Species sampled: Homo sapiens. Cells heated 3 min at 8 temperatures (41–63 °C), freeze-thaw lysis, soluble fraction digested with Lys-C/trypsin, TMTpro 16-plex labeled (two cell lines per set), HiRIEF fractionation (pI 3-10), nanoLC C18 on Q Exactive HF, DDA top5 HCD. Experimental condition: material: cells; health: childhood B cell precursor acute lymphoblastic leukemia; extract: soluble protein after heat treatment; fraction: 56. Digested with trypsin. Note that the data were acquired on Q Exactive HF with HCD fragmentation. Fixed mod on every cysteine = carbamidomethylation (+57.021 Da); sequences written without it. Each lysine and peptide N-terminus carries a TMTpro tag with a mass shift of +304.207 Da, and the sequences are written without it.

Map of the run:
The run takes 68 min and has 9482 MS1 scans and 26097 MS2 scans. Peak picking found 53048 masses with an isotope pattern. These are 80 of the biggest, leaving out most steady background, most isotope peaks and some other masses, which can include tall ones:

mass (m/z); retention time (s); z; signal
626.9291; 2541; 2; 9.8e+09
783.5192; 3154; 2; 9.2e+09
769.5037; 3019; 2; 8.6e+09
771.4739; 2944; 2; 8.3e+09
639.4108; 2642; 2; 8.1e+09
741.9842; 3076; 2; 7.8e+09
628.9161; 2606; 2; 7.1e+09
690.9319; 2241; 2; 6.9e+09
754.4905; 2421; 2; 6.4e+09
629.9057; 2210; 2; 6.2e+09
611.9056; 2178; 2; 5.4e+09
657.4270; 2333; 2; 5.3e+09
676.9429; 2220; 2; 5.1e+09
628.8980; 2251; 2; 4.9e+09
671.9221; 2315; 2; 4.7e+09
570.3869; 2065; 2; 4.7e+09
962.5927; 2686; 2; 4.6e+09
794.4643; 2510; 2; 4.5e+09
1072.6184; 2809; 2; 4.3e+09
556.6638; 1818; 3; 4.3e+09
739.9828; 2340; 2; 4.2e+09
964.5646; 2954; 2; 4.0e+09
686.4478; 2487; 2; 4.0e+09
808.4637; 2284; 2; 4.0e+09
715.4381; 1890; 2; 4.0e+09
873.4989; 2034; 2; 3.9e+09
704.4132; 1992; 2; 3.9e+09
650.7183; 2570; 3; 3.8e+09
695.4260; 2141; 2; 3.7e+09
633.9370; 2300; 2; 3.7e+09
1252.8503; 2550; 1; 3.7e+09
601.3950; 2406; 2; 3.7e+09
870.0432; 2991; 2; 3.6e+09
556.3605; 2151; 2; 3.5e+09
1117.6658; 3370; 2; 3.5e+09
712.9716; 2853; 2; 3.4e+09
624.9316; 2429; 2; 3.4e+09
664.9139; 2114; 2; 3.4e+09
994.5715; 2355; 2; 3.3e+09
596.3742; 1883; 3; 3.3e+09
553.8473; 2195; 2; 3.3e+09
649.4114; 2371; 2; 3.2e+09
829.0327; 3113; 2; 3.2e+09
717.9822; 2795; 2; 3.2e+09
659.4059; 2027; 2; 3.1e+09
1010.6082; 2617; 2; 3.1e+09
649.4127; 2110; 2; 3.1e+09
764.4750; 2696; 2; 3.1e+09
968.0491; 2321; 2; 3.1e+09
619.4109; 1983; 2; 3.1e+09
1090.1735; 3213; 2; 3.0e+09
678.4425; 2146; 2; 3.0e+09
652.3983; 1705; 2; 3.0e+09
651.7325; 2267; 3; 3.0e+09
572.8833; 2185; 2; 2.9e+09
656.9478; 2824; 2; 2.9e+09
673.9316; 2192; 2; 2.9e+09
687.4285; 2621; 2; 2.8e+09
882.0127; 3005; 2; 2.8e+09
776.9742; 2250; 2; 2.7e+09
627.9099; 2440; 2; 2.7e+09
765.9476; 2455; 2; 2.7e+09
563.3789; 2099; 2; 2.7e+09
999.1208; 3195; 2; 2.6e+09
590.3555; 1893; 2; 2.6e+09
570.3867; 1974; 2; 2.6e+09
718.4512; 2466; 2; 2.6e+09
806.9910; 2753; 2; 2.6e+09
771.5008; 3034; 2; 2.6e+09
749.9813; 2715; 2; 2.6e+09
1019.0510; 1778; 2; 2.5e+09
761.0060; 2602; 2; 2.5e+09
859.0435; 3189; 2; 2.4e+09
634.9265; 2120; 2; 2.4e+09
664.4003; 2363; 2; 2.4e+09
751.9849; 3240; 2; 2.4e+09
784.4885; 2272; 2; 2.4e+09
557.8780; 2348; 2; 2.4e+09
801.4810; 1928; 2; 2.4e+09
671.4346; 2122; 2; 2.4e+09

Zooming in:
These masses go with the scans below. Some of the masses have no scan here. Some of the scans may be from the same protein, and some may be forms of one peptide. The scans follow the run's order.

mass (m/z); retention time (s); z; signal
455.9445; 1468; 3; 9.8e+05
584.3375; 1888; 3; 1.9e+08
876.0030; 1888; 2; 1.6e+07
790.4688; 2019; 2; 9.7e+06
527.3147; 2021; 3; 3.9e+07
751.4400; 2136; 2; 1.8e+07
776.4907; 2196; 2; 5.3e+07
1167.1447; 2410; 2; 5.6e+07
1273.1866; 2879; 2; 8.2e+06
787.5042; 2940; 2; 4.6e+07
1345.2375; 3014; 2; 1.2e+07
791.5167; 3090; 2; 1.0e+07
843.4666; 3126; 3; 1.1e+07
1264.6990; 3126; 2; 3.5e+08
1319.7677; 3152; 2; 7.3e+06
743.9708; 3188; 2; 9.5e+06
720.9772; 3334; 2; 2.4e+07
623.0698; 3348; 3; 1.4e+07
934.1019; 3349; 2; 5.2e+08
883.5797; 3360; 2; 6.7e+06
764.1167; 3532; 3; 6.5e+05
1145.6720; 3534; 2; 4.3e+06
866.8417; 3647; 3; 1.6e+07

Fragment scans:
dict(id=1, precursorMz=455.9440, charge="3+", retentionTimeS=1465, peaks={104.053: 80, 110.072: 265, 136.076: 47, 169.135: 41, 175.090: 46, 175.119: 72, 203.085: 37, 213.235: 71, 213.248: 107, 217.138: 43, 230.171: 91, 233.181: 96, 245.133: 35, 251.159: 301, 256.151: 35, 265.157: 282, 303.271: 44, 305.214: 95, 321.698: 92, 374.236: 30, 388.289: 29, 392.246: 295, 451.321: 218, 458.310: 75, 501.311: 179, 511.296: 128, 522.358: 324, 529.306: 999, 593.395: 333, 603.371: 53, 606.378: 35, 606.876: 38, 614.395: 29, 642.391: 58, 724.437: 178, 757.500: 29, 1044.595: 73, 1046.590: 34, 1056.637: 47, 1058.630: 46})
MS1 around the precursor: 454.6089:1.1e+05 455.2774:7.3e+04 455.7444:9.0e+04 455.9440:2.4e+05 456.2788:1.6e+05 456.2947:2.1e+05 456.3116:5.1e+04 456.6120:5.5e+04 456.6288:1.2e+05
Candidates:
- SHIMAAK: 98%
Source protein: T-complex protein 1 subunit epsilon (CCT5, P48643)
Peak identities: imm. M 104.053 | imm. H 110.072 | internal MA-CO 175.090 | internal MA 203.085 | internal IM-CO 217.138 | internal IM 245.133 | b2-H2O 2+ 256.151 | b2 2+ 265.157 | intact tag 305.214 | b3 2+ 321.698 | b1 392.246 | y1 451.321 | a2 501.311 | b2-H2O 511.296 | y2 522.358 | b2 529.306 | y3 593.395 | a3 614.395 | b3 642.391 | y4 724.437

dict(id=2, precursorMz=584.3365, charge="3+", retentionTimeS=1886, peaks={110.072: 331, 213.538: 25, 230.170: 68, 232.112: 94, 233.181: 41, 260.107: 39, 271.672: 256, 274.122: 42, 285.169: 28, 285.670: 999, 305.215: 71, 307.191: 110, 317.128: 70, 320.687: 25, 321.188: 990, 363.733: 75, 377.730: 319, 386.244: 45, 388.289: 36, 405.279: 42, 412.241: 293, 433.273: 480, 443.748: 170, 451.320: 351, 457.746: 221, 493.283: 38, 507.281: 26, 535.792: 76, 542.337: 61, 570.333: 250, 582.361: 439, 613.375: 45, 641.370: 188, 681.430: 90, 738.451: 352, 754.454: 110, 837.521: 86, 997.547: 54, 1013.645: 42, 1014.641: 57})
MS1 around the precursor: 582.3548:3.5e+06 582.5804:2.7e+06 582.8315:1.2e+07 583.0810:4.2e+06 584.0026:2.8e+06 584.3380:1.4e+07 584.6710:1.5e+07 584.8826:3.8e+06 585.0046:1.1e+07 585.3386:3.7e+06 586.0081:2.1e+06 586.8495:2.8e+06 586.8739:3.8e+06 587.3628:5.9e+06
Candidates:
- QHALCVGVMK: 99%
Source protein: Malignant T-cell-amplified sequence 1 (MCTS1, Q9ULC4) (or a close relative)
Peak identities: imm. H 110.072 | internal CV-CO 232.112 | internal CV 260.107 | internal LC 274.122 | b2 2+ 285.670 | intact tag 305.215 | internal CVG 317.128 | b3 2+ 321.188 | b4 2+ 377.730 | a1 405.279 | b1 433.273 | y1 451.320 | b5 2+ 457.746 | b6 2+ 507.281 | b7 2+ 535.792 | a2 542.337 | b2 570.333 | y2 582.361 | a3 613.375 | b3 641.370 | y3 681.430 | y4 738.451 | b4 754.454 | y5 837.521 | y6 997.547

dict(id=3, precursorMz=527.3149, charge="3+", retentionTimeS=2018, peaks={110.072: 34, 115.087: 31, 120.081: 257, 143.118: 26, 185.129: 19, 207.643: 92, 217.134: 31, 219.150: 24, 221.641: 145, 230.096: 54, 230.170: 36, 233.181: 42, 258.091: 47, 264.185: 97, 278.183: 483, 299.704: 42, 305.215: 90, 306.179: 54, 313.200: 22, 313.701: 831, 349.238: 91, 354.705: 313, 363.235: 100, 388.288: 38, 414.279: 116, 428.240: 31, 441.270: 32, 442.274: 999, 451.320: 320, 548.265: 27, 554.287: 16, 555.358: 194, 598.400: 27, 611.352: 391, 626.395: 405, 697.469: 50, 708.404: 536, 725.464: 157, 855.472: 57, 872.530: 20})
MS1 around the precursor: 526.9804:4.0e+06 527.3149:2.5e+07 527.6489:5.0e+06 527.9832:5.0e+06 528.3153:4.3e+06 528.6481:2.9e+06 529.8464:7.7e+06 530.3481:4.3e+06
Candidates:
- HIAVFPCK: 99%
Source protein: Eukaryotic translation initiation factor 5B (EIF5B, O60841)
Peak identities: imm. H 110.072 | imm. F 120.081 | internal IA 185.129 | b1 2+ 221.641 | internal PC-CO 230.096 | internal PC 258.091 | b2 2+ 278.183 | intact tag 305.215 | y2 2+ 306.179 | b3 2+ 313.701 | y3 2+ 354.705 | b4 2+ 363.235 | a1 414.279 | y4 2+ 428.240 | b1 442.274 | y1 451.320 | b2 555.358 | a3 598.400 | y2 611.352 | b3 626.395 | a4 697.469 | y3 708.404 | b4 725.464 | y4 855.472 | b5 872.530

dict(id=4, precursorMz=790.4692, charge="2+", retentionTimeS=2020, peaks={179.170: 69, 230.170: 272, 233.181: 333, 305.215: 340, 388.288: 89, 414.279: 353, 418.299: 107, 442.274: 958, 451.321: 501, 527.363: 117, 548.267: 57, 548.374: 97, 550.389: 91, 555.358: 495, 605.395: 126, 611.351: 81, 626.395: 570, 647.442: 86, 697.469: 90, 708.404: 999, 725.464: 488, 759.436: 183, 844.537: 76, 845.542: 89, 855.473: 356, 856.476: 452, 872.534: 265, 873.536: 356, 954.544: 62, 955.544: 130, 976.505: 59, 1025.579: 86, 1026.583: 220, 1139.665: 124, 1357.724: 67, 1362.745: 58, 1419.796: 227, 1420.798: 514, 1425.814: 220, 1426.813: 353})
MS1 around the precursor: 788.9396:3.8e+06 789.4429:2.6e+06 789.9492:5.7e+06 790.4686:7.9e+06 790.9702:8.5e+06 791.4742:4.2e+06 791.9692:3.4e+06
Same neutral mass as scan 3, in a different charge state and at about the same time. Shared peaks include scan 3's b2, b3, b4, b5, y1, y2, y3 and y4.
Candidates:
- HIAVFPCK: 99%
Source protein: Eukaryotic translation initiation factor 5B (EIF5B, O60841)
Peak identities: intact tag 305.215 | a1 414.279 | b1 442.274 | y1 451.321 | a2 527.363 | b2 555.358 | y2 611.351 | b3 626.395 | a4 697.469 | y3 708.404 | b4 725.464 | a5 844.537 | y4 855.473 | b5 872.534 | y5 954.544 | y6 1025.579

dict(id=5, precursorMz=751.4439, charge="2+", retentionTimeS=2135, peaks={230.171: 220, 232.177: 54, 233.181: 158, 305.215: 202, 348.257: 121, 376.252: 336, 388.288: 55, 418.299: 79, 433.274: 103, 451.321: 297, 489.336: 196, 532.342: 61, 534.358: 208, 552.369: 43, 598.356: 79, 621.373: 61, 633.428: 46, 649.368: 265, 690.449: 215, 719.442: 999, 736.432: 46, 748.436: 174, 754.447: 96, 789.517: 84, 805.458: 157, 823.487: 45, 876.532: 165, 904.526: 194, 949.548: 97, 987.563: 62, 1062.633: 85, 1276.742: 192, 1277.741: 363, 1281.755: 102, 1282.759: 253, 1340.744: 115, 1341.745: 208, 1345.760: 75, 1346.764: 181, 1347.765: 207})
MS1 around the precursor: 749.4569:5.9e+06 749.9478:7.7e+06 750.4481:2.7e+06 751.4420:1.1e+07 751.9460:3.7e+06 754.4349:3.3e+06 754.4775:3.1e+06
Candidates:
- ALCVGVM(+15.99)K: 99%
Source protein: Malignant T-cell-amplified sequence 1 (MCTS1, Q9ULC4) (or a close relative)
Peak identities: intact tag 305.215 | a1 348.257 | b1 376.252 | y1 451.321 | b2 489.336 | y2-CH4SO 534.358 | y2 598.356 | a3 621.373 | y3-CH4SO 633.428 | b3 649.368 | y4-CH4SO 690.449 | p-CH4SO 2+ 719.442 | y4-H2O 736.432 | b4 748.436 | y4 754.447 | y5-CH4SO 789.517 | b5 805.458 | a6 876.532 | b6 904.526 | y6-CH4SO 949.548 | b7-CH4SO 987.563 | y7-CH4SO 1062.633

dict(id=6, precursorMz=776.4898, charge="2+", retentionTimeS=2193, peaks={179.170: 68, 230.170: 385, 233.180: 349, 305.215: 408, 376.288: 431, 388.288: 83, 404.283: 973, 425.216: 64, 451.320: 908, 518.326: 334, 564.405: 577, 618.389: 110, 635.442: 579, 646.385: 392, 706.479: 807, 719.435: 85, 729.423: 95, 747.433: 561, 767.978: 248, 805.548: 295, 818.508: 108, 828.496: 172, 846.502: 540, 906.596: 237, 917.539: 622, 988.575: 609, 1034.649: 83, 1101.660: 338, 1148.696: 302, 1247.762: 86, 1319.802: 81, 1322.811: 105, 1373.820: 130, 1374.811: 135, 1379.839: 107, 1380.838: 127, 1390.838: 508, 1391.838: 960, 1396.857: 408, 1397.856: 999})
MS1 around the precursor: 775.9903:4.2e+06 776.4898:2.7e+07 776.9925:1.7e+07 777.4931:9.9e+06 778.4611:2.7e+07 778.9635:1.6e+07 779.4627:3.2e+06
Candidates:
- VNQTVAALK: 99%
Source protein: Ribonuclease H2 subunit B (RNASEH2B, Q5TBB1)
Peak identities: intact tag 305.215 | a1 376.288 | b1 404.283 | y1 451.320 | b2 518.326 | y2 564.405 | a3 618.389 | y3 635.442 | b3 646.385 | y4 706.479 | a4 719.435 | b4-H2O 729.423 | b4 747.433 | p-NH3 2+ 767.978 | y5 805.548 | a5 818.508 | b5-H2O 828.496 | b5 846.502 | y6 906.596 | b6 917.539 | b7 988.575 | y7 1034.649 | b8 1101.660 | y8 1148.696

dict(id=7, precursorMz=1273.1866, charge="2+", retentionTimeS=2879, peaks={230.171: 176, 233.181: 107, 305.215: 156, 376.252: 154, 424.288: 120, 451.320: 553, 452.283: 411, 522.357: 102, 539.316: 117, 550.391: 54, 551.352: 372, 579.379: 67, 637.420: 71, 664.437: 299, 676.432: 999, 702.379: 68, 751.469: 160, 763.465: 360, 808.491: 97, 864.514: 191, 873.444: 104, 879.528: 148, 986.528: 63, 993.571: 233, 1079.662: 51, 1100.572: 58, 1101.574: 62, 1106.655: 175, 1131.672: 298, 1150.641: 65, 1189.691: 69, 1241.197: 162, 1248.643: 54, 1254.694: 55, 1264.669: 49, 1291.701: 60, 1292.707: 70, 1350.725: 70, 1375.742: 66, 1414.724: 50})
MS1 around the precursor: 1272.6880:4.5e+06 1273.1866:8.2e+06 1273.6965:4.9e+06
Candidates:
- FVLSGANIM(+15.99)CPGLTSPGAK via the M+1 peak: 75%
Source protein: Malignant T-cell-amplified sequence 1 (MCTS1, Q9ULC4) (or a close relative), if the peptide is right
Peak identities: intact tag 305.215 | a1 424.288 | y1 451.320 | b1 452.283 | y2 522.357 | b2 551.352 | y3 579.379 | b3 664.437 | y4 676.432 | b4 751.469 | y5 763.465 | b5 808.491 | y6 864.514 | b6 879.528 | b7 993.571 | b8 1106.655 | y9 1131.672 | b9-CH4SO 1189.691 | y10 1291.701 | y10 isotope 1292.707

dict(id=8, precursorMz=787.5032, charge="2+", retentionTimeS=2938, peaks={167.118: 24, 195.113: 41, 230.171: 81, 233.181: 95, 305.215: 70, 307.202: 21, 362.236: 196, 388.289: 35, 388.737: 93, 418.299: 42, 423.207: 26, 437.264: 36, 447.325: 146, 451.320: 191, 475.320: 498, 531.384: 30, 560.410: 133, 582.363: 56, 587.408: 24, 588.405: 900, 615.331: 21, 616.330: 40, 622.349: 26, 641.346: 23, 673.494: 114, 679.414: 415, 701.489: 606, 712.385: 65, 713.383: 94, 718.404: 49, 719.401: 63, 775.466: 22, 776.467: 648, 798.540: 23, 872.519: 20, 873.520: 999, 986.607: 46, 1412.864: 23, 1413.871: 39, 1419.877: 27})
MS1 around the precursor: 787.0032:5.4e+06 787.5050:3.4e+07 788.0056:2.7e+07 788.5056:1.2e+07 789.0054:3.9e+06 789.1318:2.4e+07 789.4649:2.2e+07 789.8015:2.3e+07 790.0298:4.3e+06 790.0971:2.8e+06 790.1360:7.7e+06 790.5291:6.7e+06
Candidates:
- GLLLPPPMK: 99%
Source protein: Eukaryotic translation initiation factor 5B (EIF5B, O60841)
Peak identities: internal PP-CO 167.118 | internal PP 195.113 | intact tag 305.215 | b1 362.236 | y4 2+ 388.737 | internal PPPM 423.207 | y5 2+ 437.264 | a2 447.325 | y1 451.320 | b2 475.320 | a3 560.410 | y2 582.363 | b3 588.405 | a4 673.494 | y3 679.414 | b4 701.489 | y4 776.467 | b5 798.540 | y5 873.520 | y6 986.607

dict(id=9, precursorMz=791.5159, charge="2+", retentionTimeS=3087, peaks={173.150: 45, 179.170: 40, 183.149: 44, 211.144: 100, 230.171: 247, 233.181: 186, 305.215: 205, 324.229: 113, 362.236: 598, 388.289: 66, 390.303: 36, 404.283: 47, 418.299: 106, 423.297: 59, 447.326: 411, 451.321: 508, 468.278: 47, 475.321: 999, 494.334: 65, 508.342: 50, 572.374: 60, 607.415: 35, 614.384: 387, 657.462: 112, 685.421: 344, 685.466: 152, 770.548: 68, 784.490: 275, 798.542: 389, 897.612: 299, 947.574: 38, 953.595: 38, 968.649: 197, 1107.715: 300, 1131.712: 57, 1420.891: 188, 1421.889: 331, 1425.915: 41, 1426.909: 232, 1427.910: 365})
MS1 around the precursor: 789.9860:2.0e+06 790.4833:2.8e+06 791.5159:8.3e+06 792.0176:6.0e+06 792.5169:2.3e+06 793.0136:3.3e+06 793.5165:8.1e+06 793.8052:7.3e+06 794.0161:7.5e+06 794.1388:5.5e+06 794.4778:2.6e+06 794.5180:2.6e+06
Candidates:
- GLPLLVAYK: 99%
Source protein: Eukaryotic translation initiation factor 5B (EIF5B, O60841)
Peak identities: internal LP-CO 183.149 | internal LP 211.144 | intact tag 305.215 | internal LPL 324.229 | b1 362.236 | internal PLLV 423.297 | a2 447.326 | y1 451.321 | b2 475.321 | internal PLLVA 494.334 | b3 572.374 | y2 614.384 | y3 685.421 | a5 770.548 | y4 784.490 | b5 798.542 | b6 897.612 | b7 968.649 | y7 1107.715 | b8 1131.712

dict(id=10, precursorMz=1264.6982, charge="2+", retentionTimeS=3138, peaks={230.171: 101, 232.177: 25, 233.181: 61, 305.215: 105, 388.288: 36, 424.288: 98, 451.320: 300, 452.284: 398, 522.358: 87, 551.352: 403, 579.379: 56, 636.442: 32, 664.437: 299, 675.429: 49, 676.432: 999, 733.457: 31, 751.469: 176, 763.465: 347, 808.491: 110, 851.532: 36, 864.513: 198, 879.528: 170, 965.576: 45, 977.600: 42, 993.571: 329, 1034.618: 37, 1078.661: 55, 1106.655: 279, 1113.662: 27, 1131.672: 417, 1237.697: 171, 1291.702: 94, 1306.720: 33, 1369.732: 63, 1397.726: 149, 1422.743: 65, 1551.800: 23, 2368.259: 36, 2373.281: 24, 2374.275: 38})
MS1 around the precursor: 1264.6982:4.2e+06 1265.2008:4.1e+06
Candidates:
- FVLSGANIMCPGLTSPGAK: 99%
Source protein: Malignant T-cell-amplified sequence 1 (MCTS1, Q9ULC4) (or a close relative)
Peak identities: intact tag 305.215 | a1 424.288 | y1 451.320 | b1 452.284 | y2 522.358 | b2 551.352 | y3 579.379 | a3 636.442 | b3 664.437 | y4 676.432 | b4-H2O 733.457 | b4 751.469 | y5 763.465 | b5 808.491 | a6 851.532 | y6 864.513 | b6 879.528 | a7 965.576 | y7 977.600 | b7 993.571 | y8 1034.618 | a8 1078.661 | b8 1106.655 | y9-H2O 1113.662 | y9 1131.672 | b9 1237.697 | y10 1291.702 | a10 1369.732 | b10 1397.726 | y11 1422.743 | b12 1551.800

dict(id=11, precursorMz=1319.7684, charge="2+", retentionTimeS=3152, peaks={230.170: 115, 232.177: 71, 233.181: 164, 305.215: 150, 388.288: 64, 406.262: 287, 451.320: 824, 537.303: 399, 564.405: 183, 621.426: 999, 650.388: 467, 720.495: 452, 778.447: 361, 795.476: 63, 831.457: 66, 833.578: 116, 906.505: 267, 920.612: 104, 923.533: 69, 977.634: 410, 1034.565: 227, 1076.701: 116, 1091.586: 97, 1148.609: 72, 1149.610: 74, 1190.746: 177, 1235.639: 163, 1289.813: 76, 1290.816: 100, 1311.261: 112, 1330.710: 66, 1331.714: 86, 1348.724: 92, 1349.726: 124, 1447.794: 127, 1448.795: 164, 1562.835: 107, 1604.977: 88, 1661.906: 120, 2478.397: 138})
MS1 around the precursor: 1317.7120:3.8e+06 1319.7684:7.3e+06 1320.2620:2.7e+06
Candidates:
- TMIQQQGGSIVNVGSIVGLK via the M+1 peak: 90%
Source protein: 3-oxoacyl-[acyl-carrier-protein] reductase (CBR4, Q8N4T8)
Peak identities: intact tag 305.215 | b1 406.262 | y1 451.320 | b2 537.303 | y2 564.405 | y3 621.426 | b3 650.388 | y4 720.495 | b4 778.447 | y5 833.578 | b5 906.505 | y6 920.612 | y7 977.634 | b6 1034.565 | y8 1076.701 | b7 1091.586 | b8 1148.609 | b8 isotope 1149.610 | y9 1190.746 | b9 1235.639 | y10 1289.813 | y10 isotope 1290.816 | b10-H2O 1330.710 | b10-H2O isotope 1331.714 | b10 1348.724 | b10 isotope 1349.726 | b11 1447.794 | b11 isotope 1448.795

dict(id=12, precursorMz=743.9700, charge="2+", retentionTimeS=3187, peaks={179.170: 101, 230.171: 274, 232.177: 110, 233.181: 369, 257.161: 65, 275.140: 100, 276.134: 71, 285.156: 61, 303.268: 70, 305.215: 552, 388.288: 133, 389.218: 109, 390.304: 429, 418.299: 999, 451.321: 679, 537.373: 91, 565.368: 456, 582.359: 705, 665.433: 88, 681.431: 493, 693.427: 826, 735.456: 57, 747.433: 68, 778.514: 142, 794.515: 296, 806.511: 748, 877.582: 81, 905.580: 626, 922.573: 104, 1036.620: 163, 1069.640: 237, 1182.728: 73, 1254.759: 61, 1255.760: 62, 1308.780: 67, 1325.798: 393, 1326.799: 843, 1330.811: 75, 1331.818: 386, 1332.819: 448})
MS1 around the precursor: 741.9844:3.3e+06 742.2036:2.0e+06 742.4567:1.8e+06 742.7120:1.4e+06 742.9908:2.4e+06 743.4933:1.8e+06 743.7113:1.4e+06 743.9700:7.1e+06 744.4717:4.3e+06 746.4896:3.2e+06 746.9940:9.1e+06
Candidates:
- LFQLVMK: 99%
Source protein: WD repeat-containing protein 47 (WDR47, O94967)
Peak identities: internal FQ 276.134 | intact tag 305.215 | internal FQL 389.218 | a1 390.304 | b1 418.299 | y1 451.321 | a2 537.373 | b2 565.368 | y2 582.359 | a3 665.433 | y3 681.431 | b3 693.427 | p-NH3 2+ 735.456 | a4 778.514 | y4 794.515 | b4 806.511 | a5 877.582 | b5 905.580 | y5 922.573 | b6 1036.620 | y6 1069.640

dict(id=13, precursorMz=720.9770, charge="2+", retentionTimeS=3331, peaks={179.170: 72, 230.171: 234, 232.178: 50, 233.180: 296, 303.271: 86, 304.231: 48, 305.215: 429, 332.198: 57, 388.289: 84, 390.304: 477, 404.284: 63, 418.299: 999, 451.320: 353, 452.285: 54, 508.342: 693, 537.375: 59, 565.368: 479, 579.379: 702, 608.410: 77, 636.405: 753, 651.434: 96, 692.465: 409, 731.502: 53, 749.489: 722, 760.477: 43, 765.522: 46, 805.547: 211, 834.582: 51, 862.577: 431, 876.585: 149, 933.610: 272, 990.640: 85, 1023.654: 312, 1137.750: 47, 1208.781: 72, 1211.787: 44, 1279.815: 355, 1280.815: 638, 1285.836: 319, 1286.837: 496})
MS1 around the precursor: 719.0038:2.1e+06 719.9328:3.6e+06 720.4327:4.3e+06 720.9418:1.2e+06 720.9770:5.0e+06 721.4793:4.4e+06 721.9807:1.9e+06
Candidates:
- IFALLAGK: 90%
Peak identities: intact tag 305.215 | internal FAL 332.198 | a1 390.304 | b1 418.299 | y1 451.320 | y2 508.342 | a2 537.375 | b2 565.368 | y3 579.379 | a3 608.410 | b3 636.405 | y4 692.465 | b4 749.489 | y5 805.547 | a5 834.582 | b5 862.577 | y6 876.585 | b6 933.610 | b7 990.640 | y7 1023.654

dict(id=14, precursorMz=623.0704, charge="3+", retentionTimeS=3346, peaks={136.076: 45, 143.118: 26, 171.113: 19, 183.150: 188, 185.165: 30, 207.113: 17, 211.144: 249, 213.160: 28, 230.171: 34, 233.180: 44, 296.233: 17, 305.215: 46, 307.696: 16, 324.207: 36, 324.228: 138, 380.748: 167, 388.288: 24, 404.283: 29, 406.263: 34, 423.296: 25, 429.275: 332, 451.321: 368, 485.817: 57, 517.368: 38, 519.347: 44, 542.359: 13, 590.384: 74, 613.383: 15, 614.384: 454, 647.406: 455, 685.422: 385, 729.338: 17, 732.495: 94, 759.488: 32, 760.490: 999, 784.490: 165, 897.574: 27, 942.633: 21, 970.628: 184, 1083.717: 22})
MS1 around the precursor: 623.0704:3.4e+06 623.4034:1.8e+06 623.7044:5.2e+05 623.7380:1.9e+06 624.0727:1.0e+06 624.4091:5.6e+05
Compared with scan 9, this peptide measures about 285.17 Da heavier. Shared peaks include scan 9's y1, y2, y3 and y4. Moved by the same mass: that scan's b1 to 647.406 (b4 here), b2 to 760.490 (b5 here), b5 to 1083.717 (b8 here).
Candidates:
- TLAGLPLLVAYK: 99%
Source protein: Eukaryotic translation initiation factor 5B (EIF5B, O60841)
Peak identities: imm. Y 136.076 | internal GL-CO 143.118 | internal GL 171.113 | internal LP-CO 183.150 | internal LV-CO 185.165 | internal LP 211.144 | internal LV 213.160 | intact tag 305.215 | y2 2+ 307.696 | internal LPL 324.228 | b1 406.263 | internal PLLV 423.296 | y1 451.321 | b2 519.347 | b3 590.384 | y2 614.384 | b4 647.406 | y3 685.422 | a5 732.495 | b5 760.490 | y4 784.490 | y5 897.574 | a7 942.633 | b7 970.628 | b8 1083.717

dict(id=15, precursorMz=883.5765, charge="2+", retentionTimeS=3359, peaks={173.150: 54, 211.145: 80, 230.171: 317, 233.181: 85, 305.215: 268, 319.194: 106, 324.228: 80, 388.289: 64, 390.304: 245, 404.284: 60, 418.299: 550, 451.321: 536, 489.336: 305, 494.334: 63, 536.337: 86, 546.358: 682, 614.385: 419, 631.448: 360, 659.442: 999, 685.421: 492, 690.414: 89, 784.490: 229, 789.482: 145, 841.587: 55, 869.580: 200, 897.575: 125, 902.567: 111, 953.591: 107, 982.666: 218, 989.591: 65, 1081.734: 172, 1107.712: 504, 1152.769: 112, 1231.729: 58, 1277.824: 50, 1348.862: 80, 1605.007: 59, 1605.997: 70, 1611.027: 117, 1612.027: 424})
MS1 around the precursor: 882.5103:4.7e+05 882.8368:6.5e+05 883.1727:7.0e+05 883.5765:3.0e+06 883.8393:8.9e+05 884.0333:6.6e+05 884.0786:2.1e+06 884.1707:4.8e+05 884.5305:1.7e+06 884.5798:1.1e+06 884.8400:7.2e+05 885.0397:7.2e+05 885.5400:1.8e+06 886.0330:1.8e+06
Against scan 14, the neutral mass is about 101.05 Da lighter. Recurring here: scan 14's y1, y2, y3, y4 and y5. Shifted by that mass: that scan's b2 to 418.299 (b1 here), b3 to 489.336 (b2 here), b4 to 546.358 (b3 here), b5 to 659.442 (b4 here), b7 to 869.580 (b6 here).
Candidates:
- LAGLPLLVAYK: 99%
Source protein: Eukaryotic translation initiation factor 5B (EIF5B, O60841)
Peak identities: internal LP 211.145 | intact tag 305.215 | internal LPL 324.228 | a1 390.304 | b1 418.299 | y1 451.321 | b2 489.336 | internal PLLVA 494.334 | b3 546.358 | y2 614.385 | a4 631.448 | b4 659.442 | y3 685.421 | y4 784.490 | a6 841.587 | b6 869.580 | y5 897.575 | b7 982.666 | b8 1081.734 | y7 1107.712 | b9 1152.769 | y9 1277.824 | y10 1348.862

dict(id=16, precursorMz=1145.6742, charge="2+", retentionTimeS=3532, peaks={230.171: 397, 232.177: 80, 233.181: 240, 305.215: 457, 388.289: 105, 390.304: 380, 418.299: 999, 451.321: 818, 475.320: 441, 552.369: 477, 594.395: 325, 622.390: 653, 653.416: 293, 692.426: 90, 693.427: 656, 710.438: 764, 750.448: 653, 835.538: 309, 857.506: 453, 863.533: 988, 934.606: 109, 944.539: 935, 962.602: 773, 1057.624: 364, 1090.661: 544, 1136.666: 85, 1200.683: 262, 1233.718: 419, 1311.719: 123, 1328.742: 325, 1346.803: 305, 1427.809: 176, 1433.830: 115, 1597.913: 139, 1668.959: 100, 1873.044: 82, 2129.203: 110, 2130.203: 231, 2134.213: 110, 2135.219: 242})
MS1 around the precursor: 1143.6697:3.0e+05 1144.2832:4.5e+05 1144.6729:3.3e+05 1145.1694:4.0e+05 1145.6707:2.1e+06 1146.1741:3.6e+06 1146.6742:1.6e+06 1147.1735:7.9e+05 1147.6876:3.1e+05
Candidates:
- LGFAGLVQE(+14.02)ISFGTTK: 90%
Source protein: T-complex protein 1 subunit epsilon (CCT5, P48643)
Peak identities: intact tag 305.215 | a1 390.304 | b1 418.299 | y1 451.321 | b2 475.320 | y2 552.369 | a3 594.395 | b3 622.390 | y3 653.416 | y4-H2O 692.426 | b4 693.427 | y4 710.438 | b5 750.448 | a6 835.538 | y5 857.506 | b6 863.533 | a7 934.606 | y6 944.539 | b7 962.602 | y7 1057.624 | b8 1090.661 | p-H2O 2+ 1136.666 | y8 1200.683 | b9 1233.718 | y9-NH3 1311.719 | y9 1328.742 | b10 1346.803 | y10 1427.809 | b11 1433.830 | y12 1597.913 | y13 1668.959 | y15 1873.044

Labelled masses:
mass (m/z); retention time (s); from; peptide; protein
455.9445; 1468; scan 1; SHIMAAK; CCT5
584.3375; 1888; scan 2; QHALCVGVMK; MCTS1 (or a close relative)
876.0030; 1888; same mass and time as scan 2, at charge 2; QHALCVGVMK; MCTS1 (or a close relative)
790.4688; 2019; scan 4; HIAVFPCK; EIF5B
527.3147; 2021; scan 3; HIAVFPCK; EIF5B
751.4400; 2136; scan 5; ALCVGVM(+15.99)K; MCTS1 (or a close relative)
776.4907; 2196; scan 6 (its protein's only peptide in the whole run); VNQTVAALK; RNASEH2B (rests on one peptide)
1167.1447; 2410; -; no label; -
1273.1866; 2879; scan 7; FVLSGANIM(+15.99)CPGLTSPGAK via the M+1 peak (uncertain); MCTS1 (or a close relative), if the peptide is right
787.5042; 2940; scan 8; GLLLPPPMK; EIF5B
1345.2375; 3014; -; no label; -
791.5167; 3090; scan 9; GLPLLVAYK; EIF5B
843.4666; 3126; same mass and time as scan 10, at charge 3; FVLSGANIMCPGLTSPGAK; MCTS1 (or a close relative)
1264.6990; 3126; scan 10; FVLSGANIMCPGLTSPGAK; MCTS1 (or a close relative)
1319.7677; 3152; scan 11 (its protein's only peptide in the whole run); TMIQQQGGSIVNVGSIVGLK via the M+1 peak; CBR4 (rests on one peptide)
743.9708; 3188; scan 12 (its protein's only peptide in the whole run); LFQLVMK; WDR47 (rests on one peptide)
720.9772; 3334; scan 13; IFALLAGK; -
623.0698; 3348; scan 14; TLAGLPLLVAYK; EIF5B
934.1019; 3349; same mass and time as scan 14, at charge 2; TLAGLPLLVAYK; EIF5B
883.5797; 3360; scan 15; LAGLPLLVAYK; EIF5B
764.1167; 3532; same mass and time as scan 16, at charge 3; LGFAGLVQE(+14.02)ISFGTTK; CCT5
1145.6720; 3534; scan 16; LGFAGLVQE(+14.02)ISFGTTK; CCT5
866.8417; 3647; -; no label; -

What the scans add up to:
- Scans 1 and 16: 2 peptides of T-complex protein 1 subunit epsilon (CCT5, P48643). These scans cover residues 36-42 and 353-368 of its 541 residues.
- Scans 2, 5 and 10: 3 peptides of Malignant T-cell-amplified sequence 1 (MCTS1, Q9ULC4). These scans cover residues 104-122 and 140-149 of its 181 residues. Each could also come from a close relative. Scan 7 may belong here too.
- Scans 3, 4, 8, 9, 14 and 15: 5 peptides of Eukaryotic translation initiation factor 5B (EIF5B, O60841). These scans cover residues 903-911, 941-952 and 1086-1093 of its 1220 residues.